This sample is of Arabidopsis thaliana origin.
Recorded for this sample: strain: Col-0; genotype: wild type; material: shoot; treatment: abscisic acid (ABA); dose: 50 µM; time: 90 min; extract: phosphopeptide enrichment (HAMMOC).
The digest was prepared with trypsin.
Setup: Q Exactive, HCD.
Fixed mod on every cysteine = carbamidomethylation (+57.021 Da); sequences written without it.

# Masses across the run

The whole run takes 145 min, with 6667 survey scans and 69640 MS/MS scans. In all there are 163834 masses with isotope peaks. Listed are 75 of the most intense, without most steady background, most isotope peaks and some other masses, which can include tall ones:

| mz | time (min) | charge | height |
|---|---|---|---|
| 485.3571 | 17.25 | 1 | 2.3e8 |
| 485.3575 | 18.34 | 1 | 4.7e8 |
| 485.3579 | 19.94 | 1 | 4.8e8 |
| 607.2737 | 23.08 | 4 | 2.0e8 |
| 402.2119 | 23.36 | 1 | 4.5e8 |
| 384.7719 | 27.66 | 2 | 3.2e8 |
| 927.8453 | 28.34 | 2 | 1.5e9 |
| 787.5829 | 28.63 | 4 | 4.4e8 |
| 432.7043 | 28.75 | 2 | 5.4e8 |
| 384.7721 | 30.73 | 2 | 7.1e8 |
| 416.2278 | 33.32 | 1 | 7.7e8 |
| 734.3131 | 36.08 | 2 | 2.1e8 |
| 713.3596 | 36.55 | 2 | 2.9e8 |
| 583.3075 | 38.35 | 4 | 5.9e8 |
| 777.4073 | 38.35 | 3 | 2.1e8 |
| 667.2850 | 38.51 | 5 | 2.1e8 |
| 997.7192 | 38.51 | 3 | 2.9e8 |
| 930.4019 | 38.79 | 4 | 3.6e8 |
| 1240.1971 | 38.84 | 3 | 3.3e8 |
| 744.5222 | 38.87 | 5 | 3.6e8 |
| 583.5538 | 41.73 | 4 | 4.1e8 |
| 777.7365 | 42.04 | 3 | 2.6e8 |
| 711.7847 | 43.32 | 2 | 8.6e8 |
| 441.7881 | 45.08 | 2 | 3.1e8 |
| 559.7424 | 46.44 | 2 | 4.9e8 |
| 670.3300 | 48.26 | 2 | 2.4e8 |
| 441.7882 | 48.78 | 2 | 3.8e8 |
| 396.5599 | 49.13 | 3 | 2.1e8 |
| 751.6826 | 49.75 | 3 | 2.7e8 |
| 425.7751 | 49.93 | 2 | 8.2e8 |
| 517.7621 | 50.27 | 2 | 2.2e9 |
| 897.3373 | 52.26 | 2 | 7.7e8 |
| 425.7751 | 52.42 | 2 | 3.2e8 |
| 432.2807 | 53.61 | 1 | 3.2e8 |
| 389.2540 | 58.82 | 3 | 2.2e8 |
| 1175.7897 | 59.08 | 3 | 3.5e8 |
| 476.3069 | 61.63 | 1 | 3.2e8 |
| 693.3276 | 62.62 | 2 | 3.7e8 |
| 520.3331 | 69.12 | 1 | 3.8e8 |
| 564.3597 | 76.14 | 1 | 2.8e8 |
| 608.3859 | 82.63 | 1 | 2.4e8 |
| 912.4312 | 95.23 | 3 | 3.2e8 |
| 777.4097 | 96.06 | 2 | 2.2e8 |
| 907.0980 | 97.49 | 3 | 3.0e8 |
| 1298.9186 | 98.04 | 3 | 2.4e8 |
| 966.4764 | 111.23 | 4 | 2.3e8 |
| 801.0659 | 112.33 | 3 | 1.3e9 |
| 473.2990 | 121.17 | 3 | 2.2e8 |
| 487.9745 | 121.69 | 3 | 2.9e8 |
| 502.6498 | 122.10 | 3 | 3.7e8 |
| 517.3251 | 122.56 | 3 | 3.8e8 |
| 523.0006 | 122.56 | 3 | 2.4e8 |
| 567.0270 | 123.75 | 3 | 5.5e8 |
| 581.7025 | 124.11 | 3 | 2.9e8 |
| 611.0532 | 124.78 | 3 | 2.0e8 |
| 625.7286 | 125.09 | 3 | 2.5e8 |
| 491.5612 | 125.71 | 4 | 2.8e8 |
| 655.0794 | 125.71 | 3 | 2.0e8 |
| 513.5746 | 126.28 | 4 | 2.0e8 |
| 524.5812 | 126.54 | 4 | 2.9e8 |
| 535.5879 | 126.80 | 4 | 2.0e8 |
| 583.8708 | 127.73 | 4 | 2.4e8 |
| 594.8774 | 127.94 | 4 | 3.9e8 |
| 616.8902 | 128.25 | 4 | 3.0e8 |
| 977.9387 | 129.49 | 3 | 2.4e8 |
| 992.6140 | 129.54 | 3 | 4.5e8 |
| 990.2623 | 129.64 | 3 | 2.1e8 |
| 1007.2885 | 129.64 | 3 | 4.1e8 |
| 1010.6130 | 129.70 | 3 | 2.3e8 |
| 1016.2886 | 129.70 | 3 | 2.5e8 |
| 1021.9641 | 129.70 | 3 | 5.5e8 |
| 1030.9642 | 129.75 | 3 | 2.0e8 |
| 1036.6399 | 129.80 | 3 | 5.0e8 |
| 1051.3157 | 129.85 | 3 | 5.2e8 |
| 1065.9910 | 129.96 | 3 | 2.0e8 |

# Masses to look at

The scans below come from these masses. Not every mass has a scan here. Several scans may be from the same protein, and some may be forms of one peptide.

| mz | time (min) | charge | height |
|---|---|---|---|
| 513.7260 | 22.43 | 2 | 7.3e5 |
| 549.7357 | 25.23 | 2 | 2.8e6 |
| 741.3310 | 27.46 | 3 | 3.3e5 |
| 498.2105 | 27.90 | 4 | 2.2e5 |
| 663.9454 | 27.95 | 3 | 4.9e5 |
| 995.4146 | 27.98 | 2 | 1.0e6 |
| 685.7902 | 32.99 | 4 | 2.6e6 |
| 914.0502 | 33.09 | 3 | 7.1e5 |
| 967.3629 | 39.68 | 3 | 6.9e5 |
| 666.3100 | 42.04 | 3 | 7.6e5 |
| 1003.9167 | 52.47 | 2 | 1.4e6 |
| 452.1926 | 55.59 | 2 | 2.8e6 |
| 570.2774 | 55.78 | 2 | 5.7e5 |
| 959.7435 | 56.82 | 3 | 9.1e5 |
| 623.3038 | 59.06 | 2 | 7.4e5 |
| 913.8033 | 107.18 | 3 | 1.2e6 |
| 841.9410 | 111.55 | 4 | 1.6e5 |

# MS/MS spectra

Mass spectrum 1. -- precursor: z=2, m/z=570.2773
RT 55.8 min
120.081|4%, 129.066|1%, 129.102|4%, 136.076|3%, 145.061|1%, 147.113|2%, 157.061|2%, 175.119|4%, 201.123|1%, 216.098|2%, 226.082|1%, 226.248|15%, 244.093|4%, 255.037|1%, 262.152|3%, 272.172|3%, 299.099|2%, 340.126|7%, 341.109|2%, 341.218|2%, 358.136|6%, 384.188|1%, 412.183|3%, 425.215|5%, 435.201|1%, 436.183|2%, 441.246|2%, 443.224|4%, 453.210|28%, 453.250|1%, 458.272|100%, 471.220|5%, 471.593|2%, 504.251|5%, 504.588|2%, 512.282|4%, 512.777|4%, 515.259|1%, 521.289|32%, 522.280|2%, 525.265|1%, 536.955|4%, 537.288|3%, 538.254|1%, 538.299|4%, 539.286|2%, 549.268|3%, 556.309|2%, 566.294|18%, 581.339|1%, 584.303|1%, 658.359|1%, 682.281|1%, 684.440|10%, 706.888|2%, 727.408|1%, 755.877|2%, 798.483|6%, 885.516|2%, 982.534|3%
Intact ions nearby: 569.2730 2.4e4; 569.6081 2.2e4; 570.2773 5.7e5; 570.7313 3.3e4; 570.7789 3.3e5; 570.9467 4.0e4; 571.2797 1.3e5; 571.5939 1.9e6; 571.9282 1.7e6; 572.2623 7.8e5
Ion assignments: b2-H3PO4+ at 157.061; y1+ at 175.119; b3-H3PO4+ at 244.093; b2+ at 255.037; y2+ at 262.152; int. NLI at 341.218; b4-H3PO4+ at 358.136; y4-NH3+ at 441.246; y4+ at 458.272; b5-H3PO4+ at 471.220; p-H3PO4++ at 521.289; b6-H3PO4+ at 584.303; b6+ at 682.281; y6+ at 684.440; y7+ at 798.483; y8+ at 885.516
Suggested sequence: S[Phospho]SSNLIPVSR
Confidence: tentative, 55%
Other possibilities: SS[Phospho]SNLIPVSR (tentative, 45%)
Positional isomers that this scan does not fully resolve.

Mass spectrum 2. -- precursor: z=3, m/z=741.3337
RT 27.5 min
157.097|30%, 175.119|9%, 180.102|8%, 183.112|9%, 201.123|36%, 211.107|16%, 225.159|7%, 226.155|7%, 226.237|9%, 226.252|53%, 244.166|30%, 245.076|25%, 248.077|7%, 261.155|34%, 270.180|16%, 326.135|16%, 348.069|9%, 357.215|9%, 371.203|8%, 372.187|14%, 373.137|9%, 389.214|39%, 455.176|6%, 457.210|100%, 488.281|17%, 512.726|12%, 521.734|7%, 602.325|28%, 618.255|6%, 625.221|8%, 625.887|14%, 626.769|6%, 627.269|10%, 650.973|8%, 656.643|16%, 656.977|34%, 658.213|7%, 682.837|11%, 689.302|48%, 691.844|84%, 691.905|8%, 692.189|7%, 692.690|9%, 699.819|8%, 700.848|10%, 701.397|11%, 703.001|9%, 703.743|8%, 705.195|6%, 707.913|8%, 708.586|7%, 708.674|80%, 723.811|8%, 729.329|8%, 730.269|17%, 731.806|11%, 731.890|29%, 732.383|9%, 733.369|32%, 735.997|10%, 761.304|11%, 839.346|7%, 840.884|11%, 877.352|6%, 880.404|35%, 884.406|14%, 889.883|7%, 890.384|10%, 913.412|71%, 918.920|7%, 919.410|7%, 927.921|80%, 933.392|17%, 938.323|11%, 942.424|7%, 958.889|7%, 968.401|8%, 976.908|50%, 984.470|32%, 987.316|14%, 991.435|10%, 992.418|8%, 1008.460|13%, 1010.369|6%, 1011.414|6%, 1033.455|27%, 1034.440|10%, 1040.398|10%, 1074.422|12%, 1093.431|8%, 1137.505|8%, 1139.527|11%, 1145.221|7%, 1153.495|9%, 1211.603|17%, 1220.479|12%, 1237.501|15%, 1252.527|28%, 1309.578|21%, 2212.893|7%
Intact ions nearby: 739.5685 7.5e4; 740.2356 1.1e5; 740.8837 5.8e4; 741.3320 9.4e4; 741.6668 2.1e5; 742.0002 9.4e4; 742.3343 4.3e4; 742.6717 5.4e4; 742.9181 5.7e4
Ion assignments: b2+ at 157.097; y1+ at 175.119; b3+ at 270.180; b4+ at 357.215; y8++ at 457.210; y9-H2O++ at 512.726; y9++ at 521.734; y19+++ at 689.302; b7+ at 701.397; p-H3PO4+++ at 708.674; y6+ at 729.329; y14++ at 761.304; y15++ at 839.346; y16-H3PO4++ at 840.884; y17-H3PO4++ at 884.406; y16++ at 889.883; y16++ isotope at 890.384; y8+ at 913.412; y18-H3PO4++ at 927.921; y17++ at 933.392; y18-NH3++ at 968.401; y18++ at 976.908; y19-H3PO4++ at 984.470; y19++ at 1033.455; b13-H3PO4+ at 1211.603; b13+ at 1309.578
Suggested sequence: GVISSTRPGS[Phospho]SAEPSENHSSR
Confidence: tentative, 60%
Other possibilities: GVISSTRPGSS[Phospho]AEPSENHSSR (tentative, 40%)
Positional isomers that this scan does not fully resolve.

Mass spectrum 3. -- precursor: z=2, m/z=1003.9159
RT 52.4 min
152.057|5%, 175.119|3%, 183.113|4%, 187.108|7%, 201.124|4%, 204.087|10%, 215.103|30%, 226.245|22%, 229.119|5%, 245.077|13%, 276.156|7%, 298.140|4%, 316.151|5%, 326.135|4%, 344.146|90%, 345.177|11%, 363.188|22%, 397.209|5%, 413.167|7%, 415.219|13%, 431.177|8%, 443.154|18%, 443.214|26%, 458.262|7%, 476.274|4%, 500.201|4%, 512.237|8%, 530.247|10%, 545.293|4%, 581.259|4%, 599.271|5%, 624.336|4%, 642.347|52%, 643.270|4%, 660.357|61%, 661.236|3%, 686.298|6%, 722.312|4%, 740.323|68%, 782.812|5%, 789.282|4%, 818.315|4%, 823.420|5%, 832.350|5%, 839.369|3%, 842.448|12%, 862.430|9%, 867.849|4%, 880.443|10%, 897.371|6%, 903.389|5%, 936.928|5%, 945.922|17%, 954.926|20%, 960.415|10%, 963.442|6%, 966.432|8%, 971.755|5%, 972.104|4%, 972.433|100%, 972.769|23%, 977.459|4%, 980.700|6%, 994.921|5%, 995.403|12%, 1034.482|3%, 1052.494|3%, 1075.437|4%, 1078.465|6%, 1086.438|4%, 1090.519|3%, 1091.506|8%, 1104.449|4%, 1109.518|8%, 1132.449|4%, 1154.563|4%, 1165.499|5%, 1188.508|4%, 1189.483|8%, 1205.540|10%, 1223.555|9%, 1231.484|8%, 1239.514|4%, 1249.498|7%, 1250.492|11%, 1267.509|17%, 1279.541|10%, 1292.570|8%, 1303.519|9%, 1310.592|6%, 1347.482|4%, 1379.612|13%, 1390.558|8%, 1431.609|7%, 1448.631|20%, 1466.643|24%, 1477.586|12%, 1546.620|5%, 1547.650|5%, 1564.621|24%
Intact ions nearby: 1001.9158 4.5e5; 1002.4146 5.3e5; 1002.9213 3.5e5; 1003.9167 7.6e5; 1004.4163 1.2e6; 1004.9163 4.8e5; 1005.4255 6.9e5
Ion assignments: int. IS-H2O at 183.113; a2+ at 187.108; int. IS at 201.124; b2+ at 215.103; int. EV at 229.119; int. DE at 245.077; y2+ at 276.156; a3+ at 316.151; b3-H2O+ at 326.135; b3+ at 344.146; y3-H2O+ at 345.177; y3+ at 363.188; a4+ at 415.219; int. DEVS at 431.177; b4+ at 443.214; y4-H2O+ at 458.262; y4+ at 476.274; b5-H2O+ at 512.237; b5+ at 530.247; y5-H3PO4+ at 545.293; b6-H2O+ at 599.271; y6-H3PO4+ at 642.347; y5+ at 643.270; b7-H2O+ at 686.298; y6-H2O+ at 722.312; y6+ at 740.323; y15++ at 782.812; y16++ at 832.350; y8-H3PO4+ at 862.430; y7+ at 903.389; p-H3PO4++ at 954.926; y8+ at 960.415; y9-H3PO4+ at 977.459; p-H2O++ at 994.921; p-NH3++ at 995.403; y10-H3PO4+ at 1034.482; y9+ at 1075.437; b12-H2O+ at 1086.438; y11-H3PO4+ at 1091.506; b12+ at 1104.449; y10+ at 1132.449; y11+ at 1189.483; y12-H3PO4+ at 1205.540; a13+ at 1239.514; b13-H2O+ at 1249.498; b13-NH3+ at 1250.492; b13+ at 1267.509; y13-H3PO4+ at 1292.570; y12+ at 1303.519; y14-H3PO4+ at 1379.612; y13+ at 1390.558; y15-H3PO4+ at 1466.643; y14+ at 1477.586; y15-H2O+ at 1546.620; y15+ at 1564.621
Suggested sequence: VDEVSSSNGGN[Deamidated]GYPS[Phospho]ISEK
Confidence: good, 90%
Other possibilities: none in contention

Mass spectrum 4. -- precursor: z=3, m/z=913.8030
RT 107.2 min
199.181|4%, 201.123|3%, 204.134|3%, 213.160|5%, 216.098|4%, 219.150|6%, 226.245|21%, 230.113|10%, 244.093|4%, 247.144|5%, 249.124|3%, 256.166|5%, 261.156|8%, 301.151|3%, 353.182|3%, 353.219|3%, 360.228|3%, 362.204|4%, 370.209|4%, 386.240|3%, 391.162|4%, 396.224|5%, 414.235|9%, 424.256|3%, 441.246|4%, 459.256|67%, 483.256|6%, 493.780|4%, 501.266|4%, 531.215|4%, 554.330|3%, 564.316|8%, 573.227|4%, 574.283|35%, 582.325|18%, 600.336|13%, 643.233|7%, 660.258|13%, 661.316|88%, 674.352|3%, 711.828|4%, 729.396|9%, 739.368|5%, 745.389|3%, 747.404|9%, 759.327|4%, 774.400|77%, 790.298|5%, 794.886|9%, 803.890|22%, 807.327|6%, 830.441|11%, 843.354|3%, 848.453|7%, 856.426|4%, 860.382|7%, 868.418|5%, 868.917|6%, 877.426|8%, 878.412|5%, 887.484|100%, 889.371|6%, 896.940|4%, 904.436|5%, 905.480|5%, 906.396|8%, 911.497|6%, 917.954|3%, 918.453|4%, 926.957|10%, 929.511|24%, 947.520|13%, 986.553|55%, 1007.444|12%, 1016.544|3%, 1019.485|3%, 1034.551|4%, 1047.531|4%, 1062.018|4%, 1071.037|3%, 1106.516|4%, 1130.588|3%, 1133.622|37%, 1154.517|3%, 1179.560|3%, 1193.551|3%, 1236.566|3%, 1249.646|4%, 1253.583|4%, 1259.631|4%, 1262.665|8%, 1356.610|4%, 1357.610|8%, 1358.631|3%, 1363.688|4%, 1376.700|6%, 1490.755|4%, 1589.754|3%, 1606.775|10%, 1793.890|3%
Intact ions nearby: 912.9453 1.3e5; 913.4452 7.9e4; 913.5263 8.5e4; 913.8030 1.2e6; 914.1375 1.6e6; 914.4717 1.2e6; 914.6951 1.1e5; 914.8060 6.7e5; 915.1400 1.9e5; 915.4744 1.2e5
Ion assignments: int. TV at 201.123; y2+ at 204.134; int. VL at 213.160; int. NT at 216.098; int. VF-CO at 219.150; int. AGT at 230.113; int. NE at 244.093; int. VF at 247.144; int. FT at 249.124; b3+ at 256.166; y3+ at 261.156; int. VSN at 301.151; int. FVL at 360.228; y4+ at 362.204; a5+ at 386.240; int. NEF at 391.162; b5-H2O+ at 396.224; b5+ at 414.235; y5-H2O+ at 441.246; y5+ at 459.256; b6-H2O+ at 483.256; y10++ at 493.780; b6+ at 501.266; y6+ at 574.283; b7-H2O+ at 582.325; b7+ at 600.336; y7+ at 661.316; b8-H2O+ at 729.396; b8+ at 747.404; y8+ at 774.400; b9-H2O+ at 830.441; b9+ at 848.453; y9+ at 887.484; y17++ at 896.940; b10-H2O+ at 929.511; b10+ at 947.520; y10+ at 986.553; b11-H2O+ at 1016.544; b11+ at 1034.551; y20-NH3++ at 1062.018; b12-H2O+ at 1130.588; y11+ at 1133.622; b13+ at 1249.646; y12+ at 1262.665; b14+ at 1363.688; y13+ at 1376.700; y14+ at 1490.755; b16-NH3+ at 1589.754; b16+ at 1606.775
Suggested sequence: ALAGTSVFTVSNTNNEFVLISDPTGGK
Confidence: firm, 99%
Other possibilities: none in contention

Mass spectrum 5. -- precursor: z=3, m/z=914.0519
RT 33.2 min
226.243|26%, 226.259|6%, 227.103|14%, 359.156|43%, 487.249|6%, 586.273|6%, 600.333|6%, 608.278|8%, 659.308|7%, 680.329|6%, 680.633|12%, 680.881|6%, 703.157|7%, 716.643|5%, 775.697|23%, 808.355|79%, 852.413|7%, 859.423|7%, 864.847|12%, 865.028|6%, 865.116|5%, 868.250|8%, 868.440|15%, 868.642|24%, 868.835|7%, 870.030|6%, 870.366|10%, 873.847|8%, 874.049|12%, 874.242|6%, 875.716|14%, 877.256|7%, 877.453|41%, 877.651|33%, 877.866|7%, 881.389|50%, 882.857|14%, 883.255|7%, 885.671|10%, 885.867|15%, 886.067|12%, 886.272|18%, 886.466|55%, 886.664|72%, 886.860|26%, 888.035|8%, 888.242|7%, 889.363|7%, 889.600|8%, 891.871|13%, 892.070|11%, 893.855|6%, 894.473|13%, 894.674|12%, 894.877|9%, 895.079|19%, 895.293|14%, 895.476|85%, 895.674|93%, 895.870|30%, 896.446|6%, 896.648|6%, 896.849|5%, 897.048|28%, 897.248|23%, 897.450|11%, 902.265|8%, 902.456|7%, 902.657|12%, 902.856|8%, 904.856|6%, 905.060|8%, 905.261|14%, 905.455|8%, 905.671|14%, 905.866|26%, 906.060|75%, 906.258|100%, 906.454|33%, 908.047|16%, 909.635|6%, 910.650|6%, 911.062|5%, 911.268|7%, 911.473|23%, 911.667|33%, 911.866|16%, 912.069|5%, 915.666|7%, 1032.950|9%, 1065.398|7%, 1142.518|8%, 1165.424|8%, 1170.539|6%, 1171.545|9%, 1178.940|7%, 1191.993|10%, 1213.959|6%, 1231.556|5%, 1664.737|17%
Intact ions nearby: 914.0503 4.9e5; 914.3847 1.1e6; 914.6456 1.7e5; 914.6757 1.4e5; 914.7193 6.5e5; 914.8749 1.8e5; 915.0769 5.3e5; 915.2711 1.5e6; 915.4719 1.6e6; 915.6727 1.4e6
Ion assignments: y4+ at 359.156; y5+ at 487.249; y6+ at 600.333; y12++ at 680.329; y8+ at 852.413; p-H3PO4+++ at 881.389; b16-H3PO4++ at 895.870; p-H2O+++ at 908.047; y11+ at 1231.556
Suggested sequence: DS[Phospho]DPPRNSTDTDKSEYHDLKPEGG
Confidence: fair, 75%
Other possibilities: DSDPPRNS[Phospho]TDTDKSEYHDLKPEGG (speculative, 10%)
Positional isomers that this scan does not fully resolve.

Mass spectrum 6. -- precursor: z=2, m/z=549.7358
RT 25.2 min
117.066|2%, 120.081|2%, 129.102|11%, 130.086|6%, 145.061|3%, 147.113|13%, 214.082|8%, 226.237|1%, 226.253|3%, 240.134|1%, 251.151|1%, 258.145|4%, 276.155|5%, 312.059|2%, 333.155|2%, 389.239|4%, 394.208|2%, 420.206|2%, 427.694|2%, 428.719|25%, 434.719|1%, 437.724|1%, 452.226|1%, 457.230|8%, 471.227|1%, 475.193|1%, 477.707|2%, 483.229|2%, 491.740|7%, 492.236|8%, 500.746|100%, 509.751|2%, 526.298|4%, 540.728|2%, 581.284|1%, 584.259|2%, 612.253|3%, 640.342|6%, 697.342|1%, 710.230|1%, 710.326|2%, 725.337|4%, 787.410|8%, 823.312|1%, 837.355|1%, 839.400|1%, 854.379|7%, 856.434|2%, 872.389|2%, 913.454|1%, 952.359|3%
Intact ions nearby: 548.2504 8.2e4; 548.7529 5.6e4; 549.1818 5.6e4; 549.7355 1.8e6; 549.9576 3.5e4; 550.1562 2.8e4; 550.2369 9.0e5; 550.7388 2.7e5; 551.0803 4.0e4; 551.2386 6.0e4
Ion assignments: a2+ at 117.066; imm. F at 120.081; y1-H2O+ at 129.102; y1-NH3+ at 130.086; b2+ at 145.061; y1+ at 147.113; b3-H3PO4+ at 214.082; int. HL at 251.151; y2-H2O+ at 258.145; y2+ at 276.155; b3+ at 312.059; y3+ at 389.239; y6++ at 394.208; b8-H3PO4++ at 427.694; y7-H3PO4++ at 428.719; y8-H3PO4++ at 457.230; b5-H3PO4+ at 475.193; y7++ at 477.707; p-H3PO4++ at 500.746; y4+ at 526.298; p-H2O++ at 540.728; b6-H3PO4+ at 612.253; y5+ at 640.342; b6+ at 710.230; b7-H3PO4+ at 725.337; y6+ at 787.410; b7+ at 823.312; b8-H3PO4+ at 854.379; y7-H3PO4+ at 856.434; y8-H3PO4+ at 913.454; b8+ at 952.359
Suggested sequence: SGS[Phospho]FNHLEK
Confidence: firm, 99%
Other possibilities: none in contention

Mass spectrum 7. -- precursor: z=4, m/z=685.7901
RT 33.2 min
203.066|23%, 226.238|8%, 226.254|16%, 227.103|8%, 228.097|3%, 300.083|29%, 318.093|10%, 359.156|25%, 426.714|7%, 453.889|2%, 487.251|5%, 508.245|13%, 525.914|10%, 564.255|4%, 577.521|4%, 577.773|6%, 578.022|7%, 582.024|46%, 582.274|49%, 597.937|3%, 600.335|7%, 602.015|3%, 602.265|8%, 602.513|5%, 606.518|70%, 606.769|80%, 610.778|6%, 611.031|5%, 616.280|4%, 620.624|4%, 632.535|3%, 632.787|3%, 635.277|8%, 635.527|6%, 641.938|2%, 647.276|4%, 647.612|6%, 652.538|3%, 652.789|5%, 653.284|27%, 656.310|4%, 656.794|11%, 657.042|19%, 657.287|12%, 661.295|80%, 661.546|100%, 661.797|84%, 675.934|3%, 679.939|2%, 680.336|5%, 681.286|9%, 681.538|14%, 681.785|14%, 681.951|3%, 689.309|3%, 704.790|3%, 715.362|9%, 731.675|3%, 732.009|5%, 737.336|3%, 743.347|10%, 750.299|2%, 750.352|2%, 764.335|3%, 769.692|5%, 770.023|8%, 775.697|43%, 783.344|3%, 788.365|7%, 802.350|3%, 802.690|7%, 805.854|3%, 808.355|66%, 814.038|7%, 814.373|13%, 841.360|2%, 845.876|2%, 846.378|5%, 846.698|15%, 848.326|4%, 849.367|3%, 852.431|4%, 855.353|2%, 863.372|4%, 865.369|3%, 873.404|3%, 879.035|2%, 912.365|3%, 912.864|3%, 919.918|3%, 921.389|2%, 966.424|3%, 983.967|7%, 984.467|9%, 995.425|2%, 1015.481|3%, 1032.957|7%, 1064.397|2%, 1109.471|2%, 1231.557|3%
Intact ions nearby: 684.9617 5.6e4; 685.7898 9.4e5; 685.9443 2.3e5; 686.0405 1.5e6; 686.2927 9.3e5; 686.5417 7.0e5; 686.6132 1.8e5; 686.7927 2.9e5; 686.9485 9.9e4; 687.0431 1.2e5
Ion assignments: b2+ at 203.066; b3-H2O+ at 300.083; b3+ at 318.093; y4+ at 359.156; y8++ at 426.714; y12+++ at 453.889; y5+ at 487.251; y9++ at 508.245; y14+++ at 525.914; y15+++ at 564.255; y16+++ at 597.937; y6+ at 600.335; y21++++ at 606.518; y21++++ isotope at 606.769; y11++ at 616.280; y22++++ at 635.277; y22++++ isotope at 635.527; p-H3PO4++++ at 661.295; p-H3PO4++++ isotope at 661.546; p-H3PO4++++ 2nd isotope at 661.797; b17+++ at 675.934; y12++ at 680.336; p-H2O++++ at 681.286; p-NH3++++ at 681.538; p-NH3++++ isotope at 681.785; y7+ at 715.362; b7-H2O+ at 764.335; y14++ at 788.365; y21+++ at 808.355; y15++ at 845.876; y15++ isotope at 846.378; y22+++ at 846.698; y9+ at 1015.481; y11+ at 1231.557
Suggested sequence: DSDPPRNS[Phospho]TDTDKSEYHDLKPEGG
Confidence: fair, 80%
Other possibilities: DSDPPRNST[Phospho]DTDKSEYHDLKPEGG (speculative, 15%)
Positional isomers that this scan does not fully resolve.

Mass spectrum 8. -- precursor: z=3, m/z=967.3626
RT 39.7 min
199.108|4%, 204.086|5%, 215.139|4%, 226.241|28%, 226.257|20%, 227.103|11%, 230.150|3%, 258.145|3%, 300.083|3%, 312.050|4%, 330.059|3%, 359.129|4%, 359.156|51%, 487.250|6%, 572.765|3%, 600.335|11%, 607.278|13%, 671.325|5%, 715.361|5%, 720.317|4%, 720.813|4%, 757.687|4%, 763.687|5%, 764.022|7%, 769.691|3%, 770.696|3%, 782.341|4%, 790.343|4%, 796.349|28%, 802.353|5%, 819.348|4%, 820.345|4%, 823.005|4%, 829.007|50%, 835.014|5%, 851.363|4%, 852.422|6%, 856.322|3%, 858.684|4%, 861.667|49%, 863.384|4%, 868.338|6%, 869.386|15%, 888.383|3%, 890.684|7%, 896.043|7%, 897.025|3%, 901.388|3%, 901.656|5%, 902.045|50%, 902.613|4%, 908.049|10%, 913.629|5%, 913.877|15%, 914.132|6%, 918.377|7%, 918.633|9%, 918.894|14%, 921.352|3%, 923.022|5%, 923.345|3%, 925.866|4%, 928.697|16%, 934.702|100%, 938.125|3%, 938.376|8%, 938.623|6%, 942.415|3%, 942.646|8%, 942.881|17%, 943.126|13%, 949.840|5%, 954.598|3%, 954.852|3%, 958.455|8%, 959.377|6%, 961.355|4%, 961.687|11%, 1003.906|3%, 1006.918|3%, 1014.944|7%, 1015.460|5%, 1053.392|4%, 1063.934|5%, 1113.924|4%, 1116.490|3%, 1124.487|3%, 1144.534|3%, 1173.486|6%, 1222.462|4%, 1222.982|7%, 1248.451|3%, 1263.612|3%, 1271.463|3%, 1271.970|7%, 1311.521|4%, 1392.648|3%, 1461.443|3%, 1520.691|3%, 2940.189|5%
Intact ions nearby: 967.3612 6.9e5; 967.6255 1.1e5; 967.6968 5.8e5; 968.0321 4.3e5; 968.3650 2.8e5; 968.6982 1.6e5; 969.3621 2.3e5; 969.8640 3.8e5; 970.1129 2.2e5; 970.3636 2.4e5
Ion assignments: b3-H2O+ at 300.083; y4+ at 359.156; y5+ at 487.250; y10++ at 572.765; y6+ at 600.335; y11-H3PO4++ at 607.278; y12-H3PO4++ at 671.325; y7+ at 715.361; y12++ at 720.317; y12++ isotope at 720.813; b7+ at 782.341; y14-H3PO4++ at 819.348; b8-H2O+ at 851.363; y8+ at 852.422; y21+++ at 861.667; y14++ at 868.338; b8+ at 869.386; p-H3PO4+++ at 934.702; p-H2O+++ at 961.355; p-NH3+++ at 961.687; y10+ at 1144.534; b20-H3PO4++ at 1222.462; b11-H3PO4+ at 1248.451; b20++ at 1271.463; b20++ isotope at 1271.970; y11+ at 1311.521; b12+ at 1461.443
Suggested sequence: DSDPPRNST[Phospho]DT[Phospho]DKS[Phospho]EYHDLKPEGG
Confidence: tentative, 45%
Other possibilities: DSDPPRNS[Phospho]TDT[Phospho]DKS[Phospho]EYHDLKPEGG (speculative, 30%); DS[Phospho]DPPRNSTDT[Phospho]DKS[Phospho]EYHDLKPEGG (speculative, 20%)
Positional isomers that this scan does not fully resolve.

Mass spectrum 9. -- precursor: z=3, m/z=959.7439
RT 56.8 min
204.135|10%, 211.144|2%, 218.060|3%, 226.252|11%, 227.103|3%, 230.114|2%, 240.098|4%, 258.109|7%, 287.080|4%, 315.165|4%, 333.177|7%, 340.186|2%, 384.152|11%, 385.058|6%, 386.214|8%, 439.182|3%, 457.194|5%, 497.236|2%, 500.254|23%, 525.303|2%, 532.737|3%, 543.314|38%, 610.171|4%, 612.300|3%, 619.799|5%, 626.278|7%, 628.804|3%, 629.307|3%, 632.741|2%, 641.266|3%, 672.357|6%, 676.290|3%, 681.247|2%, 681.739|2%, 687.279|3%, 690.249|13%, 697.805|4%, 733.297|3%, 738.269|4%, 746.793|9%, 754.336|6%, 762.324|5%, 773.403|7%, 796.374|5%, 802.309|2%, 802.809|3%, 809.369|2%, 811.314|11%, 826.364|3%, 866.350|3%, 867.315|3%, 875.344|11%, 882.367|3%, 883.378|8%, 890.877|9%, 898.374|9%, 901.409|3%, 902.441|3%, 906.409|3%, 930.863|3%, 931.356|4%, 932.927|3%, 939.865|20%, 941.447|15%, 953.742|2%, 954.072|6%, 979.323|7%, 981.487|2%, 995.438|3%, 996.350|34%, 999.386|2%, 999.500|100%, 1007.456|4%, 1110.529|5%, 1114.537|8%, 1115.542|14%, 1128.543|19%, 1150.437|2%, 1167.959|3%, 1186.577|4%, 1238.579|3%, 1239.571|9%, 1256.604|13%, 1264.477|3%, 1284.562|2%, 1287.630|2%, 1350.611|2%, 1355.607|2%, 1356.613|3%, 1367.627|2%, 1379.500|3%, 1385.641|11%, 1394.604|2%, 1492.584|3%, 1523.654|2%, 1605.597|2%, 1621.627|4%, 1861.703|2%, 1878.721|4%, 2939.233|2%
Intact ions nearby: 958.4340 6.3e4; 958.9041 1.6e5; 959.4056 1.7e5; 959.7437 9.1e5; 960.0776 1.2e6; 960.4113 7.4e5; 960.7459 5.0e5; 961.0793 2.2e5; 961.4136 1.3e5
Ion assignments: y2+ at 204.135; int. PI at 211.144; b2+ at 218.060; int. EP at 227.103; int. EQ-CO at 230.114; int. EQ-H2O at 240.098; int. EQ at 258.109; b3-H3PO4+ at 287.080; y3-H2O+ at 315.165; y3+ at 333.177; int. EPI at 340.186; int. PGND at 384.152; b3+ at 385.058; int. EPET at 457.194; int. PGNDL at 497.236; y9++ at 500.254; y5-H2O+ at 525.303; y5+ at 543.314; b5+ at 610.171; int. PQKEE at 612.300; y11-H2O++ at 619.799; int. PGNDLE at 626.278; y11++ at 628.804; y11++ isotope at 629.307; b11++ at 632.741; b12-H3PO4++ at 641.266; y6+ at 672.357; b12-H2O++ at 681.247; b12-NH3++ at 681.739; b12++ at 690.249; b13-H3PO4++ at 697.805; b6+ at 738.269; b13++ at 746.793; b14-H3PO4++ at 762.324; y7+ at 773.403; b14-H2O++ at 802.309; b14-NH3++ at 802.809; b14++ at 811.314; b15-H3PO4++ at 826.364; b7+ at 867.315; b15++ at 875.344; b16-H3PO4++ at 890.877; b8-H3PO4+ at 898.374; y8+ at 902.441; b16-H2O++ at 930.863; b16-NH3++ at 931.356; y17-NH3++ at 932.927; b16++ at 939.865; y17++ at 941.447; p-H2O+++ at 953.742; p-NH3+++ at 954.072; b8-NH3+ at 979.323; y9-H2O+ at 981.487; b8+ at 996.350; y9+ at 999.500; y10-H2O+ at 1110.529; y10+ at 1128.543; b10+ at 1150.437; b20++ at 1167.959; y11-H2O+ at 1238.579; y11-NH3+ at 1239.571; y11+ at 1256.604; b11+ at 1264.477; y12-H2O+ at 1367.627; b12+ at 1379.500; y12+ at 1385.641; b13-H3PO4+ at 1394.604; b13+ at 1492.584; b14-H3PO4+ at 1523.654; b14+ at 1621.627; b16-NH3+ at 1861.703; b16+ at 1878.721
Suggested sequence: CGS[Phospho]PQKEEPGNDLEQEPETEPIEGK
Confidence: firm, 99%
Other possibilities: none in contention

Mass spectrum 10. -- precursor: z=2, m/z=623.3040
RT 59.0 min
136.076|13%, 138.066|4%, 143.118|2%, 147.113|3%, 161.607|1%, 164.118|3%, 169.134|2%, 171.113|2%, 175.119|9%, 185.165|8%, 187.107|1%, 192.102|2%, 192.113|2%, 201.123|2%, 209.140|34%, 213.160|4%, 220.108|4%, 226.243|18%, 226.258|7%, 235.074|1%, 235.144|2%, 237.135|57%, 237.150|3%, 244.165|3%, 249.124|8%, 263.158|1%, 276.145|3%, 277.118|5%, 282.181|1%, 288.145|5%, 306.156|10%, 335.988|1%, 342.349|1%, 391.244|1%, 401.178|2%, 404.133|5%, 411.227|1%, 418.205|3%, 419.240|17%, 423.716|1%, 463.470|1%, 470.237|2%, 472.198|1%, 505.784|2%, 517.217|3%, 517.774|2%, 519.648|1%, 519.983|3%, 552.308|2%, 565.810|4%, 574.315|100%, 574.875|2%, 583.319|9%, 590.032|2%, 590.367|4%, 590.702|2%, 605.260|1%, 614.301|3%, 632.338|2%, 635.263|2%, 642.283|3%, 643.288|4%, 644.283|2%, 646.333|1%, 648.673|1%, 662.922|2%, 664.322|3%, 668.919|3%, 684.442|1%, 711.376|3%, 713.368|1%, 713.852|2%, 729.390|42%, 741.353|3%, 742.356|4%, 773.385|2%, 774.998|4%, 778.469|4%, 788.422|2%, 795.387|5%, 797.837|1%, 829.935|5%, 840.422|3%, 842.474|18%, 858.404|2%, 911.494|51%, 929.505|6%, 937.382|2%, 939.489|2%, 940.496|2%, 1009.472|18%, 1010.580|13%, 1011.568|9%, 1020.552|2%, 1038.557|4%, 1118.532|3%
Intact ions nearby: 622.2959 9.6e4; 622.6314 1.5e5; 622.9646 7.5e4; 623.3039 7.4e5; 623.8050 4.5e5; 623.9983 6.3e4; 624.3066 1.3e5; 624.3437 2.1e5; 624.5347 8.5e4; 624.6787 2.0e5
Ion assignments: y1+ at 175.119; a2+ at 209.140; b2+ at 237.135; b3-H3PO4+ at 306.156; y3-NH3+ at 401.178; b3+ at 404.133; y3+ at 418.205; b4-H3PO4+ at 419.240; y9-H3PO4++ at 505.784; b4+ at 517.217; p-H3PO4++ at 574.315; p-H2O++ at 614.301; y5+ at 632.338; y6-H2O+ at 711.376; y6+ at 729.390; y7+ at 842.474; y8-H3PO4+ at 911.494; y8+ at 1009.472
Suggested sequence: HVS[Phospho]LPTLNER
Confidence: firm, 99%
Other possibilities: none in contention

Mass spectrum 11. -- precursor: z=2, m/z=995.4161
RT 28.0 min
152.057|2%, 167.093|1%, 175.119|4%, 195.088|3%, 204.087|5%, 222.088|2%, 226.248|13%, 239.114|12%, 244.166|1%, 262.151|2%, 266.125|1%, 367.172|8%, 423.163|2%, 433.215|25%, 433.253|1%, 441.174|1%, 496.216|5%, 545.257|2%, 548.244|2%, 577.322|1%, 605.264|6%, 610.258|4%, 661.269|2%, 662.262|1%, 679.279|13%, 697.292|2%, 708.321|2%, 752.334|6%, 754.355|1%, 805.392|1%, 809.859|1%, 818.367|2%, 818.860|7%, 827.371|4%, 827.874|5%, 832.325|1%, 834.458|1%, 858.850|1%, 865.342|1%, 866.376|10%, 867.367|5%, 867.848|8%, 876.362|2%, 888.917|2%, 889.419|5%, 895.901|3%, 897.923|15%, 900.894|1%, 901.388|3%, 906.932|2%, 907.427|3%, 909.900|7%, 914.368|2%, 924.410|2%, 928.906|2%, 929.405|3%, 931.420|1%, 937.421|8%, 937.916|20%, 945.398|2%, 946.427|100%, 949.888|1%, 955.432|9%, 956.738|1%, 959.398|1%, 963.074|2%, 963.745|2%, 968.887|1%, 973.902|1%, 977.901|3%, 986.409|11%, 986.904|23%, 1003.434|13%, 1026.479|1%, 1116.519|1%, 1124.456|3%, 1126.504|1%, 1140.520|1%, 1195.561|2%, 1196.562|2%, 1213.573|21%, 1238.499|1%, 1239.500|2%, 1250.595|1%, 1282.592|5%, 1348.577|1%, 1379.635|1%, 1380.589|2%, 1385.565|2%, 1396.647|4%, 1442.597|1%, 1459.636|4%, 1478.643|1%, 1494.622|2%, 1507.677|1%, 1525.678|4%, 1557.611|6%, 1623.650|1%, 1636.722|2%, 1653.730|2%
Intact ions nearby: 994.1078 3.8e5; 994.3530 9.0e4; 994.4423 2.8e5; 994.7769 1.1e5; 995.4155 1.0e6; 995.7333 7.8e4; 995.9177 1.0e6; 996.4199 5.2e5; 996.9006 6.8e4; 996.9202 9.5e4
Ion assignments: y1+ at 175.119; b2+ at 239.114; y2+ at 262.151; int. HQ at 266.125; b3+ at 367.172; y4+ at 433.215; b4+ at 496.216; y5+ at 548.244; y6+ at 605.264; b5+ at 610.258; b6-H3PO4+ at 679.279; y7+ at 752.334; y15-H3PO4++ at 827.371; y15-H3PO4++ isotope at 827.874; y8+ at 866.376; y15-NH3++ at 867.848; y15++ at 876.362; b8-H3PO4+ at 889.419; y16-H3PO4++ at 895.901; p-H3PO4++ at 946.427; p-H2O++ at 986.409; p-NH3++ at 986.904; y9+ at 1003.434; b9-H3PO4+ at 1026.479; y10+ at 1116.519; b9+ at 1124.456; b10-H3PO4+ at 1140.520; y11-H2O+ at 1195.561; y11-H2O+ isotope at 1196.562; y11+ at 1213.573; b10+ at 1238.499; b10+ isotope at 1239.500; y12-H3PO4+ at 1282.592; b11+ at 1385.565; y13-H3PO4+ at 1396.647; b12+ at 1442.597; b13-H3PO4+ at 1459.636; y13+ at 1494.622; y14-H3PO4+ at 1525.678; b13+ at 1557.611; y14+ at 1623.650; y15-H3PO4+ at 1653.730
Suggested sequence: THQENS[Phospho]PIHNFGDGNSR
Confidence: firm, 99%
Other possibilities: none in contention

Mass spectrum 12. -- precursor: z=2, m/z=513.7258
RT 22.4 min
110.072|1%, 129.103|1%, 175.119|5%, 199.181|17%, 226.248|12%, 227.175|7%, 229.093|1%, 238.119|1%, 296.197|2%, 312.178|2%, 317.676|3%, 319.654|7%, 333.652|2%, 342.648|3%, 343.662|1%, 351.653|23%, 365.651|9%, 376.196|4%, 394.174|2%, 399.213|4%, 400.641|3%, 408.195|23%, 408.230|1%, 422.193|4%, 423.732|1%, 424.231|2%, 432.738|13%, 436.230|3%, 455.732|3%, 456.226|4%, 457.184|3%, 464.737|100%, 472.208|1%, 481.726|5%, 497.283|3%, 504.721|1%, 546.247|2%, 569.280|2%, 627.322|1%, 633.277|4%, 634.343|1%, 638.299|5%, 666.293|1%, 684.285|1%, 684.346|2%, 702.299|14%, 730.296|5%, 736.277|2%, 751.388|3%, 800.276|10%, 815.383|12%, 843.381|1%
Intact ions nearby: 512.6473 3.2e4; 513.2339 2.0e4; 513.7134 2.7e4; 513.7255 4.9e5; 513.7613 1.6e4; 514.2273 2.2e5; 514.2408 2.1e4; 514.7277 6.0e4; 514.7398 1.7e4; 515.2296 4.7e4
Ion assignments: imm. H at 110.072; y1+ at 175.119; a2+ at 199.181; b2+ at 227.175; b3-H3PO4+ at 296.197; y2+ at 312.178; y6-H3PO4++ at 351.653; b3+ at 394.174; y3+ at 399.213; y6++ at 400.641; y7-H3PO4++ at 408.195; y7++ at 457.184; p-H3PO4++ at 464.737; p-CH4SO++ at 481.726; p-H2O++ at 504.721; y4+ at 546.247; y5-CH4SO+ at 569.280; y5+ at 633.277; y6-H3PO4+ at 702.299; y6-CH4SO+ at 736.277; y6+ at 800.276; y7-H3PO4+ at 815.383
Suggested sequence: ILS[Phospho]SM[Oxidation]SHR
Confidence: firm, 99%
Other possibilities: none in contention

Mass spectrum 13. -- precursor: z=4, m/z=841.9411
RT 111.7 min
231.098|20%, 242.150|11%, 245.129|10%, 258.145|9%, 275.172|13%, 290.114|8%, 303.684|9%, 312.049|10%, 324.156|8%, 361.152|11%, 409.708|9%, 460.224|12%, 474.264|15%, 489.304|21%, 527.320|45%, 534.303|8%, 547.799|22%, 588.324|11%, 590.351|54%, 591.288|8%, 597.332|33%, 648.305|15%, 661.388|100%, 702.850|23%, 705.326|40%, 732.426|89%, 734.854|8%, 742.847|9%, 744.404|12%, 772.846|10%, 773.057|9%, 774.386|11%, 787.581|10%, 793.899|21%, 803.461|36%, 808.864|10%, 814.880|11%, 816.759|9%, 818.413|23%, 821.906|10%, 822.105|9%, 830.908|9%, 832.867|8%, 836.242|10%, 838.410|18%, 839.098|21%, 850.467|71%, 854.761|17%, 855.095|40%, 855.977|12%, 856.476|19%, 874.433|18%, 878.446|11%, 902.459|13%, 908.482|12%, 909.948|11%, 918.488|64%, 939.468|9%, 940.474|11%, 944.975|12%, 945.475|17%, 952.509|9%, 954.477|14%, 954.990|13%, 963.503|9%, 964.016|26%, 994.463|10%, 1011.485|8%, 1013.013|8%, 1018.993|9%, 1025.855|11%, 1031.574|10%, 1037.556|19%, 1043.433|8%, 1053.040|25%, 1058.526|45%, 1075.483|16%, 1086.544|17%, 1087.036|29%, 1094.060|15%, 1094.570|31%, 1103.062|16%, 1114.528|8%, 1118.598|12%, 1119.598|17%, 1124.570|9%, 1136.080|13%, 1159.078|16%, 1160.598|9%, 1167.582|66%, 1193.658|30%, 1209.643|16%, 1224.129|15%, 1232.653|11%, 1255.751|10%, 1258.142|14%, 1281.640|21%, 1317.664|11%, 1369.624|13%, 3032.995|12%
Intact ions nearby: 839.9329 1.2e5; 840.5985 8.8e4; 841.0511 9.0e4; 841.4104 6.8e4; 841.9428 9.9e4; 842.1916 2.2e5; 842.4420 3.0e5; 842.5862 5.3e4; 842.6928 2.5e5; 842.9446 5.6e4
Ion assignments: int. TE at 231.098; int. LQ at 242.150; int. PF at 245.129; y2-NH3+ at 258.145; y2+ at 275.172; b6-H2O++ at 303.684; int. PPE at 324.156; b9++ at 474.264; y4+ at 489.304; b5+ at 527.320; b10++ at 547.799; b11-H2O++ at 588.324; y5+ at 590.351; b11++ at 597.332; y6+ at 661.388; y7+ at 732.426; b13++ at 744.404; y8+ at 803.461; y22+++ at 839.098; b8+ at 850.467; b22+++ at 854.761; b22+++ isotope at 855.095; y16++ at 855.977; y16++ isotope at 856.476; b23+++ at 878.446; y9+ at 918.488; y17++ at 939.468; b16-H2O++ at 945.475; b16++ at 954.477; y18-H3PO4++ at 964.016; y18++ at 1013.013; y10+ at 1031.574; y19-H3PO4++ at 1037.556; y19++ at 1086.544; y19++ isotope at 1087.036; b19-H2O++ at 1094.060; b19-H2O++ isotope at 1094.570; b19++ at 1103.062; b20-H3PO4++ at 1118.598; y20++ at 1136.080; b20-NH3++ at 1159.078; b20++ at 1167.582; b11+ at 1193.658; b21++ at 1224.129; b22-H3PO4++ at 1232.653; y22++ at 1258.142; b22++ at 1281.640
Suggested sequence: KPTVTPPEPFVFFS[Phospho]PRPVTELDAAATTLQK
Confidence: firm, 98%
Other possibilities: none in contention

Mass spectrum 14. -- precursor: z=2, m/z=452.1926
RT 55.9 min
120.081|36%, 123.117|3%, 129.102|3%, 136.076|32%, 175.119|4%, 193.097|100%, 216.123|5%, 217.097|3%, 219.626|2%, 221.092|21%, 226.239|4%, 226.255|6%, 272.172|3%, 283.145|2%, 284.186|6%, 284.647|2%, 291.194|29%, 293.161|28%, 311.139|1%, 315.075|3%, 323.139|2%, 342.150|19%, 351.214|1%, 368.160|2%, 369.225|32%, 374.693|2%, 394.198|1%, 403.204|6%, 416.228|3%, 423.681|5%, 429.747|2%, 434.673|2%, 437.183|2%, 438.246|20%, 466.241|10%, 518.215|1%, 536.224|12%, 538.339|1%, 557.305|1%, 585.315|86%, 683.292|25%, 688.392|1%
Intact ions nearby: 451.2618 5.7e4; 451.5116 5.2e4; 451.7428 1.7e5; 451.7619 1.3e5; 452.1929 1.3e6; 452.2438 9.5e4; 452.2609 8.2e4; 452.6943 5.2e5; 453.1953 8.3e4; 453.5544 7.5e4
Ion assignments: imm. F at 120.081; imm. Y at 136.076; y1+ at 175.119; a2+ at 193.097; y4-H3PO4++ at 219.626; b2+ at 221.092; y2+ at 272.172; int. YF-CO at 283.145; y5-H3PO4++ at 293.161; int. YF at 311.139; int. FS[Phospho] at 315.075; y5++ at 342.150; y3-H2O+ at 351.214; b3+ at 368.160; y3+ at 369.225; y6-H3PO4++ at 374.693; p-H3PO4++ at 403.204; y6++ at 423.681; b4-H3PO4+ at 437.183; y4-H3PO4+ at 438.246; y4-H2O+ at 518.215; y4+ at 536.224; y5-H3PO4+ at 585.315; y5+ at 683.292
Suggested sequence: GYFS[Phospho]PPR
Confidence: firm, 99%
Other possibilities: none in contention

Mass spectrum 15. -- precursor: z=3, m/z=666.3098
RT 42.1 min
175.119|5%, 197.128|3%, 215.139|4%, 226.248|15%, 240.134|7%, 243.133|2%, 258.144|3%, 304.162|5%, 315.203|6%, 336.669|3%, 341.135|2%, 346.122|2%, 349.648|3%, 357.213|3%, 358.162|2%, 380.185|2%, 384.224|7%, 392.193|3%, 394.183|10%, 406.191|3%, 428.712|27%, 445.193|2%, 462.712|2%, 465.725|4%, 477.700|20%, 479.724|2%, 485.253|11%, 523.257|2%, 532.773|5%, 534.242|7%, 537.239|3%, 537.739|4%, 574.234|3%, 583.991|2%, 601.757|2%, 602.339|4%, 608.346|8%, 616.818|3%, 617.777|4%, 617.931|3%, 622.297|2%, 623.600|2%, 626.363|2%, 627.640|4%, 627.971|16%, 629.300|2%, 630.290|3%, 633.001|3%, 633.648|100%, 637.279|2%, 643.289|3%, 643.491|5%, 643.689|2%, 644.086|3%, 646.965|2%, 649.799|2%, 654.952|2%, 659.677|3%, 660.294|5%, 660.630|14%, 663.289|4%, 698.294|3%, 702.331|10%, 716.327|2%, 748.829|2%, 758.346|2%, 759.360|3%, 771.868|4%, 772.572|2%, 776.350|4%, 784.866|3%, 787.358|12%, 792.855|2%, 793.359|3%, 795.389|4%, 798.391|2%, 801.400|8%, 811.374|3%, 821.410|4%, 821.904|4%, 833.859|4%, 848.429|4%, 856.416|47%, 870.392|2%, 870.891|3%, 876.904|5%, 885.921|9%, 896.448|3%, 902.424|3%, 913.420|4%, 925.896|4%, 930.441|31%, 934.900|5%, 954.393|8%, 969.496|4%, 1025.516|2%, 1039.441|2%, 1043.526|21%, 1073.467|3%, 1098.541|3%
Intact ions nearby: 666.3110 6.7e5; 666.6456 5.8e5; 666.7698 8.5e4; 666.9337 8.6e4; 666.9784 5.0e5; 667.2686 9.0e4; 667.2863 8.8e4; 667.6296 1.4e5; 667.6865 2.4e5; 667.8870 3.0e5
Ion assignments: y1+ at 175.119; int. EI-CO at 215.139; b2-H2O+ at 240.134; int. EI at 243.133; b2+ at 258.144; y2+ at 304.162; y5-H2O++ at 336.669; int. SEE at 346.122; b3+ at 357.213; int. EEV at 358.162; y6-H3PO4++ at 380.185; y7-H3PO4++ at 428.712; int. EVSE at 445.193; b8++ at 465.725; y7++ at 477.700; y8-H3PO4++ at 485.253; y8++ at 534.242; p-H3PO4+++ at 633.648; p-NH3+++ at 660.630; b6+ at 702.331; y6-H3PO4+ at 759.360; y13-H3PO4++ at 771.868; b14-H3PO4++ at 798.391; b7+ at 801.400; y14-H3PO4++ at 821.410; y7-H3PO4+ at 856.416; y14++ at 870.392; y14++ isotope at 870.891; y15-H3PO4++ at 885.921; b8-NH3+ at 913.420; b8+ at 930.441; y7+ at 954.393; y8-H3PO4+ at 969.496; b9-H2O+ at 1025.516; b9+ at 1043.526; y9-H3PO4+ at 1098.541
Suggested sequence: KEVSEEVEIPS[Phospho]EKEER
Confidence: firm, 99%
Other possibilities: none in contention

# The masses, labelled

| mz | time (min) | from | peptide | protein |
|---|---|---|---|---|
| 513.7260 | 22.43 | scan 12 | ILS[Phospho]SM[Oxidation]SHR | PPA4 |
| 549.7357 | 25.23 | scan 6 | SGS[Phospho]FNHLEK | At5g18500 |
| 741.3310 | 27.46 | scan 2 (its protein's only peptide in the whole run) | GVISSTRPGS[Phospho]SAEPSENHSSR (site uncertain) | CKL11 (rests on one peptide) |
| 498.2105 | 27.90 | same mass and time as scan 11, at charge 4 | THQENS[Phospho]PIHNFGDGNSR | MDN1 |
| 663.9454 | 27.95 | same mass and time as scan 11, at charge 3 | THQENS[Phospho]PIHNFGDGNSR | MDN1 |
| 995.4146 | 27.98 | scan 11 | THQENS[Phospho]PIHNFGDGNSR | MDN1 |
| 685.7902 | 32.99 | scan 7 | DSDPPRNS[Phospho]TDTDKSEYHDLKPEGG (site uncertain) | At5g18500 |
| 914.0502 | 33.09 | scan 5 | DS[Phospho]DPPRNSTDTDKSEYHDLKPEGG (site uncertain) | At5g18500 |
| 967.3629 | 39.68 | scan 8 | DSDPPRNST[Phospho]DT[Phospho]DKS[Phospho]EYHDLKPEGG (site uncertain) | At5g18500 |
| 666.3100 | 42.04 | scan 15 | KEVSEEVEIPS[Phospho]EKEER | IQM1 |
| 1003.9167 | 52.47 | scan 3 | VDEVSSSNGGN[Deamidated]GYPS[Phospho]ISEK | At5g18500 |
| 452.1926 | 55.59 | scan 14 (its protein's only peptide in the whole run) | GYFS[Phospho]PPR | REM4.2 (rests on one peptide) |
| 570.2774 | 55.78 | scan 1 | S[Phospho]SSNLIPVSR (site uncertain) | At5g18500 |
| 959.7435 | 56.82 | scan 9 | CGS[Phospho]PQKEEPGNDLEQEPETEPIEGK | MDN1 |
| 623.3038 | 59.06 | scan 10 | HVS[Phospho]LPTLNER | PPA4 |
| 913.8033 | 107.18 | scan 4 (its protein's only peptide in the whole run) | ALAGTSVFTVSNTNNEFVLISDPTGGK | TIC22 (rests on one peptide) |
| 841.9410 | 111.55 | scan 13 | KPTVTPPEPFVFFS[Phospho]PRPVTELDAAATTLQK | IQM1 |

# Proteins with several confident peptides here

- Scans 1, 3, 5, 6, 7 and 8: 4 peptides of Probable receptor-like protein kinase At5g18500 (At5g18500, Q8LEB6). These scans cover residues 49-58, 73-91, 113-121 and 461-484 of its 484 residues.
- Scans 9 and 11: 2 peptides of Midasin (MDN1, A0A1P8AUY4). These scans cover residues 4802-4826 and 5050-5066 of its 5400 residues.
- Scans 10 and 12: 2 peptides of Soluble inorganic pyrophosphatase 4 (PPA4, Q9LFF9). These scans cover residues 16-33 of its 216 residues.
- Scans 13 and 15: 2 peptides of IQ domain-containing protein IQM1 (IQM1, O82645). These scans cover residues 86-115 and 389-404 of its 488 residues.